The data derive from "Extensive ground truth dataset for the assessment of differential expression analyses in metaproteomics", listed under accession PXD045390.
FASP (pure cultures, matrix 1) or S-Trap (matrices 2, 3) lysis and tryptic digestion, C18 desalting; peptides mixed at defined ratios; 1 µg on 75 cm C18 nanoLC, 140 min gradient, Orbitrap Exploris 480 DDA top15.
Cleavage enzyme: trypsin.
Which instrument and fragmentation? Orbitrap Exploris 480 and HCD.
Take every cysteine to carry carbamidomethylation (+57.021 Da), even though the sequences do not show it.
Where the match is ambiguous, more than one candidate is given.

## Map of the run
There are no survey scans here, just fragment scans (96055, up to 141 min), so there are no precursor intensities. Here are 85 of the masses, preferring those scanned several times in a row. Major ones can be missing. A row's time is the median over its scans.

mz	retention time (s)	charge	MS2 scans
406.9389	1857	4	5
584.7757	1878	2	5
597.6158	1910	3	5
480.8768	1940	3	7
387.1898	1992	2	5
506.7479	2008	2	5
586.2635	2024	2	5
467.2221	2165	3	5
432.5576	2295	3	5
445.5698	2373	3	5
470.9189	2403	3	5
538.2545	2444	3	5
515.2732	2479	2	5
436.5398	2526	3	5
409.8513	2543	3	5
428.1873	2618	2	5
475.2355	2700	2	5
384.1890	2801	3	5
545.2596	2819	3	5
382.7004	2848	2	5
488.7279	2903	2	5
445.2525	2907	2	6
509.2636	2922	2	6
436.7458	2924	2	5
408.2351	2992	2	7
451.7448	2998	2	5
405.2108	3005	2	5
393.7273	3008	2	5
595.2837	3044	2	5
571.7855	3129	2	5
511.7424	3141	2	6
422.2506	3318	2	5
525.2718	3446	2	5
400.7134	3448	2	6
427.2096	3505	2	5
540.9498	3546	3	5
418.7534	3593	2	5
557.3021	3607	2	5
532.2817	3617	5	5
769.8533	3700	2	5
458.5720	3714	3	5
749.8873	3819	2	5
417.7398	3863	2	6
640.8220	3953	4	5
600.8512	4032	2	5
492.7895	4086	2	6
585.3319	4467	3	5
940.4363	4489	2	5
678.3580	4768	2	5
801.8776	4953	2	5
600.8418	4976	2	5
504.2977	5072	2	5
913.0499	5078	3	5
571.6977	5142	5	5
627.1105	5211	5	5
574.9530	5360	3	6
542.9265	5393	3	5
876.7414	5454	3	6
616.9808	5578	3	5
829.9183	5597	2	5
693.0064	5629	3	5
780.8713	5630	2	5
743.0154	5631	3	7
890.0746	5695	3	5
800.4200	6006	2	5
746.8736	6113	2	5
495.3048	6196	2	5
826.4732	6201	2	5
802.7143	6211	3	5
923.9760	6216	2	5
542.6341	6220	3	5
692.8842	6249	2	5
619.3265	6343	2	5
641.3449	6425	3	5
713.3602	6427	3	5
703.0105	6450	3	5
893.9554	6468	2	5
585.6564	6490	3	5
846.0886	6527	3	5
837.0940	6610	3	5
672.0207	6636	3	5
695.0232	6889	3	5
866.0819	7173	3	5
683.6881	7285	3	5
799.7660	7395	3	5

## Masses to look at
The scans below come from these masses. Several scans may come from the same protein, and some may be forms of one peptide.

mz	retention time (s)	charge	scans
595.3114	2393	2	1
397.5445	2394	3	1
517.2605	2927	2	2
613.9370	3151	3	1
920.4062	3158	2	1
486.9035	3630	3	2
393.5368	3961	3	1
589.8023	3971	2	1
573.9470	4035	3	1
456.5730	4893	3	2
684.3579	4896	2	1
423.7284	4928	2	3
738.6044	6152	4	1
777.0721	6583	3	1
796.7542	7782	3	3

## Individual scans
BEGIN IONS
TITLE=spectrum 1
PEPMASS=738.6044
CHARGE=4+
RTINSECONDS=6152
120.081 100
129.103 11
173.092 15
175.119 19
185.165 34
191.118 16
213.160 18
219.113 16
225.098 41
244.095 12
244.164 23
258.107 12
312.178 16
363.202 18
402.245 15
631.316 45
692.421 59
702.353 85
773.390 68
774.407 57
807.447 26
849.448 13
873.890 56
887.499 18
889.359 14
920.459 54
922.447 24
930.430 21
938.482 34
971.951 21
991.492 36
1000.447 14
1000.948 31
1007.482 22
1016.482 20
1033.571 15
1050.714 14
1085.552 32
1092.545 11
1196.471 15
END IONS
Sequence: SHSLFDSDVPHPEPSNLTAFAANDLNR
Probability correct: 0.90
Source protein: NAD(+) diphosphatase (RL0136, Q1MN27, Rhizobium johnstonii)
Peak identities:
mz,ion
175.119,y1
402.245,y3
631.316,y5
702.353,y6
773.390,y7
920.459,y8
991.492,y9
1092.545,y10
225.098,b2
873.890,b16²⁺
930.430,b17²⁺
1016.482,b19²⁺
971.951,b18-H2O²⁺
173.092,internal TA
191.118,internal AF-CO
219.113,internal AF
120.081,F immonium
Looks chimeric with: VSGFFMDPLGIHR, charge 2, m/z 738.38; its peaks: y2 312.178, y6 692.421, y7 807.447, y8 938.482, y9 1085.552

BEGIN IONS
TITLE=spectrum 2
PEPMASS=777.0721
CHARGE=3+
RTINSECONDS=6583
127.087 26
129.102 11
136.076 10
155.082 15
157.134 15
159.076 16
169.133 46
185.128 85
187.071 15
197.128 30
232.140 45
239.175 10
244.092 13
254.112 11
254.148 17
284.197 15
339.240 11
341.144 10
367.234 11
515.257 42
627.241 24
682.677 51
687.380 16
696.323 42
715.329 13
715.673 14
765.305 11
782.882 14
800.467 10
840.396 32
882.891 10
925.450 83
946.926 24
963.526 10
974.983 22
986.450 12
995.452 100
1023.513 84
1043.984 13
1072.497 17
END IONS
Sequence: LAVPVGIDVDDLTSQYKPADGR
Probability correct: 0.90
Source protein: NAD(+) diphosphatase (RL0136, Q1MN27, Rhizobium johnstonii)
Peak identities:
mz,ion
232.140,y2
515.257,y5
782.882,y14²⁺
840.396,y15²⁺
925.450,y17²⁺
974.983,y18²⁺
1023.513,y19²⁺
682.677,y19³⁺
185.128,b2
284.197,b3
157.134,a2
159.076,internal AD-CO
169.133,internal VP-CO
187.071,internal AD
197.128,internal VP
244.092,internal ADG
254.148,internal PVG
341.144,internal PADG
367.234,internal AVPV
136.076,Y immonium

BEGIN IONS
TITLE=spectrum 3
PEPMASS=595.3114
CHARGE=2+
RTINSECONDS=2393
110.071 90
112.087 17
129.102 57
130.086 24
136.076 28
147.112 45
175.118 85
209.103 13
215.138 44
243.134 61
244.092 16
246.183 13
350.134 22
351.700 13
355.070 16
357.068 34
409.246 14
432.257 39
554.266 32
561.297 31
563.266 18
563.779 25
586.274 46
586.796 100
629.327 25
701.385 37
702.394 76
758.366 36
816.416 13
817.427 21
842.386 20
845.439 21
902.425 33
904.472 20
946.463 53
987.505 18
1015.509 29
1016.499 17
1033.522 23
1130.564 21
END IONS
Sequence: RETLEESGIR
Probability correct: 0.99
Source protein: NAD(+) diphosphatase (RL0136, Q1MN27, Rhizobium johnstonii)
Peak identities:
mz,ion
175.118,y1
432.257,y4
561.297,y5
904.472,y8
1033.522,y9
629.327,b5
758.366,b6
902.425,b8
1015.509,b9
1016.499,y9-NH3
586.796,p-NH3²⁺
112.087,R-NH3 immonium

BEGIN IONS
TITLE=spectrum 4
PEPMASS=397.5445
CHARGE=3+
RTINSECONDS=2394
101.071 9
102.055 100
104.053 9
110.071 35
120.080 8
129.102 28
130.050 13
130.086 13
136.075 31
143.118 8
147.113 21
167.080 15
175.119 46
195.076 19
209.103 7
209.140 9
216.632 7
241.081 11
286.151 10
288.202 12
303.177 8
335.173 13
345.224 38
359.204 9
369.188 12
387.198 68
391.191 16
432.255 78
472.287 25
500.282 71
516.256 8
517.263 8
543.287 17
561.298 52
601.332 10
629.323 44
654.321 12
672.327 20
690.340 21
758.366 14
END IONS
Sequence: RETLEESGIR at M+1
Probability correct: 0.99
Source protein: NAD(+) diphosphatase (RL0136, Q1MN27, Rhizobium johnstonii)
Peak identities:
mz,ion
175.119,y1
288.202,y2
345.224,y3
432.255,y4
216.632,y4²⁺
561.298,y5
690.340,y6
517.263,y9²⁺
286.151,b2
387.198,b3
500.282,b4
629.323,b5
758.366,b6
543.287,y5-H2O
672.327,y6-H2O
369.188,b3-H2O
359.204,a3
472.287,a4
601.332,a5
102.055,E immonium

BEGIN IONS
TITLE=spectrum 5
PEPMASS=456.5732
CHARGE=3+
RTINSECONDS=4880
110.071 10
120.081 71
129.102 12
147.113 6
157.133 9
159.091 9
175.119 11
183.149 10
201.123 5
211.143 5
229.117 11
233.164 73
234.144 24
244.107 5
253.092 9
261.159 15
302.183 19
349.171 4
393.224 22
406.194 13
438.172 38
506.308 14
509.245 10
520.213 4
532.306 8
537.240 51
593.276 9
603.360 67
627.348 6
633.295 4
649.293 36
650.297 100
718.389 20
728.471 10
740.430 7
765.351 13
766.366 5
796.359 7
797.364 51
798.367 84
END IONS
Sequence: HDGQVLDPLFAR
Probability correct: 0.99
Source protein: NAD(+) diphosphatase (RL0136, Q1MN27, Rhizobium johnstonii)
Peak identities:
mz,ion
175.119,y1
393.224,y3
506.308,y4
603.360,y5
302.183,y5²⁺
718.389,y6
253.092,b2
438.172,b4
537.240,b5
765.351,b7
520.213,b5-NH3
633.295,b6-NH3
509.245,a5
110.071,H immonium
120.081,F immonium
Looks chimeric with: IFGWGDSK, charge 2, m/z 455.23; its peaks: y1 147.113, y2 234.144, b2 261.159, y3 349.171, y4 406.194, y6 649.293, y7 796.359

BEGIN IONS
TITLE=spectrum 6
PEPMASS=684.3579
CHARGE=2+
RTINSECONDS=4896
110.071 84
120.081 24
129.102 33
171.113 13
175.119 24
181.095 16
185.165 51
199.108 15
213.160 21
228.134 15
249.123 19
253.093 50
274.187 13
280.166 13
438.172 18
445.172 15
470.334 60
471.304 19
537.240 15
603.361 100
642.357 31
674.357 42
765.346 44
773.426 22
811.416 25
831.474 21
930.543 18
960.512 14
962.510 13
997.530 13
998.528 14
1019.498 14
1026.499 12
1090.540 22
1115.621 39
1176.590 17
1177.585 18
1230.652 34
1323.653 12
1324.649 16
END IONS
Same neutral mass as scan 5, at another charge and at about the same time. Recurring here: scan 5's b2, b4, b5, b7, y1 and y5.
Sequence: HDGQVLDPLFAR
Probability correct: 0.99
Source protein: NAD(+) diphosphatase (RL0136, Q1MN27, Rhizobium johnstonii)
Peak identities:
mz,ion
175.119,y1
603.361,y5
831.474,y7
930.543,y8
1115.621,y10
1230.652,y11
253.093,b2
438.172,b4
537.240,b5
765.346,b7
228.134,internal QV
110.071,H immonium
120.081,F immonium
Looks chimeric with: VIDAVKENQIPTVFSESTVSDKPAR, charge 4, m/z 683.37; its peaks: b2 213.160, y4 471.304, y9 960.512, b9 997.530, y11 1176.590, y12 1323.653

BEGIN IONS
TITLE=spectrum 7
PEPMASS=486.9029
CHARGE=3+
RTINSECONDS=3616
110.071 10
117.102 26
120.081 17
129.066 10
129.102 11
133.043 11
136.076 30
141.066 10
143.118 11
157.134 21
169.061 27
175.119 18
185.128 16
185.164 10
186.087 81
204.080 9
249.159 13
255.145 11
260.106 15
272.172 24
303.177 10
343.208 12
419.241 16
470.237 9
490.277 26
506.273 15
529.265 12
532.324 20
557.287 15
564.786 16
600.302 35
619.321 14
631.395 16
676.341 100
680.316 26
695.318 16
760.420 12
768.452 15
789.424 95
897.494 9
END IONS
Sequence: VCAACEHVIFPR
Probability correct: 0.99
Source protein: NAD(+) diphosphatase (RL0136, Q1MN27, Rhizobium johnstonii)
Peak identities:
mz,ion
175.119,y1
272.172,y2
419.241,y3
532.324,y4
631.395,y5
768.452,y6
897.494,y7
529.265,y8²⁺
564.786,y9²⁺
600.302,y10²⁺
680.316,y11²⁺
260.106,b2
255.145,y2-NH3
110.071,H immonium
120.081,F immonium
133.043,C(cam) immonium
Looks chimeric with: GQLGEFAPR, charge 2, m/z 487.75; its peaks: b2 186.087, y3 343.208, y4 490.277, y5 619.321, y6 676.341, y7 789.424

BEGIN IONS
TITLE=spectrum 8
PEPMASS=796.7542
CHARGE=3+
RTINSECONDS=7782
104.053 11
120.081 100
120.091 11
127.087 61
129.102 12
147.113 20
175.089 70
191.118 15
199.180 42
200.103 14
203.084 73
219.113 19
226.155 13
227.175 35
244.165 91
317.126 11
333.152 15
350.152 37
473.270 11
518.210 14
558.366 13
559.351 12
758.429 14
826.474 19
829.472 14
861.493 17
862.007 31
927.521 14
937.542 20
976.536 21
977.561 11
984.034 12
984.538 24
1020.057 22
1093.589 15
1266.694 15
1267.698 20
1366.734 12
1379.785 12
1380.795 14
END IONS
Sequence: no reliable match

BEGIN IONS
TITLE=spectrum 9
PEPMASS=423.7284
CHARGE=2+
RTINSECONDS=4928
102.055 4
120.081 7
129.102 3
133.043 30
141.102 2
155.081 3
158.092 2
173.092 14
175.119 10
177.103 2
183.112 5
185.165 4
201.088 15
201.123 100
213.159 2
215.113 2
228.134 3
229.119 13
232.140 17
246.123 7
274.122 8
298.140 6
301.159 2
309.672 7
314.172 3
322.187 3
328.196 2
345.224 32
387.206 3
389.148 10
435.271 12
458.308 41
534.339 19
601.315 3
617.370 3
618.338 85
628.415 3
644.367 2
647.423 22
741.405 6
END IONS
Sequence: DLCLLGR
Probability correct: 0.99
Source protein: NAD(+) diphosphatase (RL0136, Q1MN27, Rhizobium johnstonii)
Peak identities:
mz,ion
175.119,y1
232.140,y2
345.224,y3
458.308,y4
618.338,y5
309.672,y5²⁺
229.119,b2
389.148,b3
158.092,y1-NH3
215.113,y2-NH3
328.196,y3-NH3
601.315,y5-NH3
301.159,y5-NH3²⁺
201.123,a2
274.122,internal LC
387.206,internal LCL
133.043,C(cam) immonium
Looks chimeric with: AEIVLFR, charge 2, m/z 424.25; its peaks: b2 201.088, b3 314.172, y2 322.187, y3 435.271, y4 534.339, y5 647.423

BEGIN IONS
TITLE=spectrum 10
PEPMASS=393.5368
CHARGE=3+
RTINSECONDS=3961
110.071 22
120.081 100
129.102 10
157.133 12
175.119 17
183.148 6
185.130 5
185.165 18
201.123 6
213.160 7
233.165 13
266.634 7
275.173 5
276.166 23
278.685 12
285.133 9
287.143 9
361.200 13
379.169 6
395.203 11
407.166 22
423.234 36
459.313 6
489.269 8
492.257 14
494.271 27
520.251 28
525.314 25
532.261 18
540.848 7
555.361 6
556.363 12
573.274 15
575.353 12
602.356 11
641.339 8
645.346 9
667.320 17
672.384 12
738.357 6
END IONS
Sequence: EGTHIFAFTR
Probability correct: 0.99
Source protein: NAD(+) diphosphatase (RL0136, Q1MN27, Rhizobium johnstonii)
Peak identities:
mz,ion
175.119,y1
276.166,y2
423.234,y3
494.271,y4
641.339,y5
407.166,b4-H2O
520.251,b5-H2O
667.320,b6-H2O
738.357,b7-H2O
110.071,H immonium
120.081,F immonium

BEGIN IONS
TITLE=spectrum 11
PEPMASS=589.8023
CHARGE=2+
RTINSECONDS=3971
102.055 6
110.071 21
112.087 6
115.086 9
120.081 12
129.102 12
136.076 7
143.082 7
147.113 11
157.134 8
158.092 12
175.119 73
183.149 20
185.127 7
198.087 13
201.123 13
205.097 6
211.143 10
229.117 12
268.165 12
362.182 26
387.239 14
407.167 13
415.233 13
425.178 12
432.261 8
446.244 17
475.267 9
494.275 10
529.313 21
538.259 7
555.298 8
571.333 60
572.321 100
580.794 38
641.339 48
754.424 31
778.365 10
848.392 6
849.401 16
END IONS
The same neutral mass as scan 10, at another charge and at about the same time. The peaks in common include scan 10's y1, y4 and y5.
Sequence: EGTHIFAFTR
Probability correct: 0.99
Source protein: NAD(+) diphosphatase (RL0136, Q1MN27, Rhizobium johnstonii)
Peak identities:
mz,ion
175.119,y1
494.275,y4
641.339,y5
754.424,y6
446.244,y7²⁺
425.178,b4
538.259,b5
158.092,y1-NH3
407.167,b4-H2O
102.055,a1
580.794,p-H2O²⁺
110.071,H immonium
112.087,R-NH3 immonium
120.081,F immonium

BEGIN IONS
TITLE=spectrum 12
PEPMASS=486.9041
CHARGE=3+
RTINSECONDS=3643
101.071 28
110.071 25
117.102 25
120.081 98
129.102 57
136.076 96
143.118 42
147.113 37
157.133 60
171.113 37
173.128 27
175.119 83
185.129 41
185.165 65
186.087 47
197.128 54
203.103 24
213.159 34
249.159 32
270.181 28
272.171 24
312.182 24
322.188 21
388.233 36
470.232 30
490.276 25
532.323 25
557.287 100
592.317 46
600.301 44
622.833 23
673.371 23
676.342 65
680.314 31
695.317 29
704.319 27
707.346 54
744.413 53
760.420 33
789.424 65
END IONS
The same precursor as scan 7 and at about the same time. Recurring here: that scan's y1, y2, y4, y10²⁺ and y11²⁺.
Sequence: VCAACEHVIFPR
Probability correct: 0.90
Source protein: NAD(+) diphosphatase (RL0136, Q1MN27, Rhizobium johnstonii)
Peak identities:
mz,ion
175.119,y1
272.171,y2
532.323,y4
600.301,y10²⁺
680.314,y11²⁺
110.071,H immonium
120.081,F immonium

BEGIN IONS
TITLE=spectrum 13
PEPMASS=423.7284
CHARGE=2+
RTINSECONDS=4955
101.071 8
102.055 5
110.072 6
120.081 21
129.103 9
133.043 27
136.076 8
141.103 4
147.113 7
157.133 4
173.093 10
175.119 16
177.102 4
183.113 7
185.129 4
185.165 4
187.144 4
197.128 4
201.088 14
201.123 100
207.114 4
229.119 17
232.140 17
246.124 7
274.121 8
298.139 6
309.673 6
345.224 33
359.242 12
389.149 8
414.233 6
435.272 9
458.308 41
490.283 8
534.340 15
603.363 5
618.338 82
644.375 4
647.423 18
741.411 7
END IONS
The same precursor as scan 9 and at about the same time. The peaks in common include that scan's b2, b3, y1, y2, y3, y4, y5 and y5²⁺.
Sequence: DLCLLGR
Probability correct: 0.98
Source protein: NAD(+) diphosphatase (RL0136, Q1MN27, Rhizobium johnstonii)
Peak identities:
mz,ion
175.119,y1
232.140,y2
345.224,y3
458.308,y4
618.338,y5
309.673,y5²⁺
229.119,b2
389.149,b3
201.123,a2
274.121,internal LC
133.043,C(cam) immonium

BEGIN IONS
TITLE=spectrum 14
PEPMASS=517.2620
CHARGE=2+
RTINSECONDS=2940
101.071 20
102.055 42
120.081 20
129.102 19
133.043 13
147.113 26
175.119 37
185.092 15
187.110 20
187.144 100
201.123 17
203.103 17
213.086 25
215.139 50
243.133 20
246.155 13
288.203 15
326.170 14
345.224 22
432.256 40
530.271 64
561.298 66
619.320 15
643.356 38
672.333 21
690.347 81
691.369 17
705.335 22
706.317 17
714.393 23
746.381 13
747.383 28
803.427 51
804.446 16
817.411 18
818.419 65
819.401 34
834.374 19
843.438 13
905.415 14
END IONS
Against scan 3, the neutral mass is about 156.10 Da lighter. Shared peaks include that scan's y1, y4 and y5.
Sequence: ETLEESGIR
Probability correct: 0.99
Source protein: NAD(+) diphosphatase (RL0136, Q1MN27, Rhizobium johnstonii)
Peak identities:
mz,ion
175.119,y1
288.203,y2
345.224,y3
432.256,y4
561.298,y5
690.347,y6
803.427,y7
672.333,y6-H2O
213.086,b2-H2O
326.170,b3-H2O
102.055,a1
203.103,a2
Looks chimeric with: RPFEIAECQQAAK, charge 3, m/z 516.59; its peaks: y1 147.113, b4 530.271, b5 643.356, y6 705.335, b6 714.393, y7 834.374, b7 843.438, y8 905.415

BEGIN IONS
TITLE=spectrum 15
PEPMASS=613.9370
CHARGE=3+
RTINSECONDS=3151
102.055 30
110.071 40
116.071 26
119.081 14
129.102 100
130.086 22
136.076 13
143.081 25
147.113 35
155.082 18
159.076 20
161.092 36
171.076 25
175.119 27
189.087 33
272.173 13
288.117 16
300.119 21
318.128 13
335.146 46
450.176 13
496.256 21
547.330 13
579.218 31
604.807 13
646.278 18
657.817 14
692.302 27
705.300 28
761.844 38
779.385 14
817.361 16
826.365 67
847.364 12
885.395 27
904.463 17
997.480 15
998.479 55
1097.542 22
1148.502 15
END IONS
Sequence: STEISRDETELEDCR
Probability correct: 0.99
Source protein: NAD(+) diphosphatase (RL0136, Q1MN27, Rhizobium johnstonii)
Peak identities:
mz,ion
175.119,y1
335.146,y2
450.176,y3
579.218,y4
692.302,y5
705.300,y11²⁺
761.844,y12²⁺
826.365,y13²⁺
189.087,b2
318.128,b3
1148.502,b10
817.361,y13-H2O²⁺
171.076,b2-H2O
300.119,b3-H2O
161.092,a2
102.055,E immonium

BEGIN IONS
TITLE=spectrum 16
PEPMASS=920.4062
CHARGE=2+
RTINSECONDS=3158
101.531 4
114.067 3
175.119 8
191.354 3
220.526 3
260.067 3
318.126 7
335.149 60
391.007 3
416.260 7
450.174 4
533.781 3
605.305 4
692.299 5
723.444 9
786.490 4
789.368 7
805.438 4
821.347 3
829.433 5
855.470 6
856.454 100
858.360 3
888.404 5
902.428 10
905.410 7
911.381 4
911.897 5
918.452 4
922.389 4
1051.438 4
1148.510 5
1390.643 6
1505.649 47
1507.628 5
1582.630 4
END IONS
The same neutral mass as scan 15, at another charge and at about the same time. The peaks in common include scan 15's b3, b10, y1, y2, y3 and y5.
Sequence: STEISRDETELEDCR
Probability correct: 0.99
Source protein: NAD(+) diphosphatase (RL0136, Q1MN27, Rhizobium johnstonii)
Peak identities:
mz,ion
175.119,y1
335.149,y2
450.174,y3
692.299,y5
821.347,y6
922.389,y7
1051.438,y8
318.126,b3
789.368,b7
1148.510,b10
1390.643,b12
1505.649,b13
911.897,p-NH3²⁺

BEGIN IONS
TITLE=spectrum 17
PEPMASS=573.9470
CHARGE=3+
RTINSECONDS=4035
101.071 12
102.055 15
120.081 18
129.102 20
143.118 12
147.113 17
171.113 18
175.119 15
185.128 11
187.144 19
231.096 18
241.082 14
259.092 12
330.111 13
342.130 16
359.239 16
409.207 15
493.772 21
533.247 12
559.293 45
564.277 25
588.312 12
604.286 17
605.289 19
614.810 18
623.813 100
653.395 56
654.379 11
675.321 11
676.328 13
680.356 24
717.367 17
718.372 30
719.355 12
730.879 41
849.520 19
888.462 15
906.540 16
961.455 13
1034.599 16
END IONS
Sequence: EETIEMLERPSATGR at M+1
Probability correct: 0.90
Source protein: NAD(+) diphosphatase (RL0136, Q1MN27, Rhizobium johnstonii)
Peak identities:
mz,ion
175.119,y1
588.312,y6
493.772,y9²⁺
559.293,y10²⁺
623.813,y11²⁺
680.356,y12²⁺
730.879,y13²⁺
259.092,b2
614.810,y11-H2O²⁺
241.082,b2-H2O
342.130,b3-H2O
102.055,a1
231.096,a2

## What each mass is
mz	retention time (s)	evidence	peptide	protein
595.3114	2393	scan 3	RETLEESGIR	NAD(+) diphosphatase (Q1MN27)
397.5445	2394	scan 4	RETLEESGIR at M+1	NAD(+) diphosphatase (Q1MN27)
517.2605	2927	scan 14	ETLEESGIR	NAD(+) diphosphatase (Q1MN27)
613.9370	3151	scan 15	STEISRDETELEDCR	NAD(+) diphosphatase (Q1MN27)
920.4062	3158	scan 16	STEISRDETELEDCR	NAD(+) diphosphatase (Q1MN27)
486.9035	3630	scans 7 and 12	VCAACEHVIFPR	NAD(+) diphosphatase (Q1MN27)
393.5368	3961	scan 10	EGTHIFAFTR	NAD(+) diphosphatase (Q1MN27)
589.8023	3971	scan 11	EGTHIFAFTR	NAD(+) diphosphatase (Q1MN27)
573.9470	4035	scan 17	EETIEMLERPSATGR at M+1	NAD(+) diphosphatase (Q1MN27)
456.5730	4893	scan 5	HDGQVLDPLFAR	NAD(+) diphosphatase (Q1MN27)
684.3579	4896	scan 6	HDGQVLDPLFAR	NAD(+) diphosphatase (Q1MN27)
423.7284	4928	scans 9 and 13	DLCLLGR	NAD(+) diphosphatase (Q1MN27)
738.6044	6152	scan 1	SHSLFDSDVPHPEPSNLTAFAANDLNR	NAD(+) diphosphatase (Q1MN27)
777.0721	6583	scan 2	LAVPVGIDVDDLTSQYKPADGR	NAD(+) diphosphatase (Q1MN27)
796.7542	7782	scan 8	not assigned	-

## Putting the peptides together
- Scans 1, 2, 3, 4, 5, 6, 7, 9, 10, 11, 12, 13, 14, 15, 16 and 17: 10 peptides of NAD(+) diphosphatase (RL0136, Q1MN27, Rhizobium johnstonii). These scans cover residues 2-28, 45-54, 61-72, 98-119, 168-179, 194-200, 228-237, 265-279 and 284-298 of its 319 residues.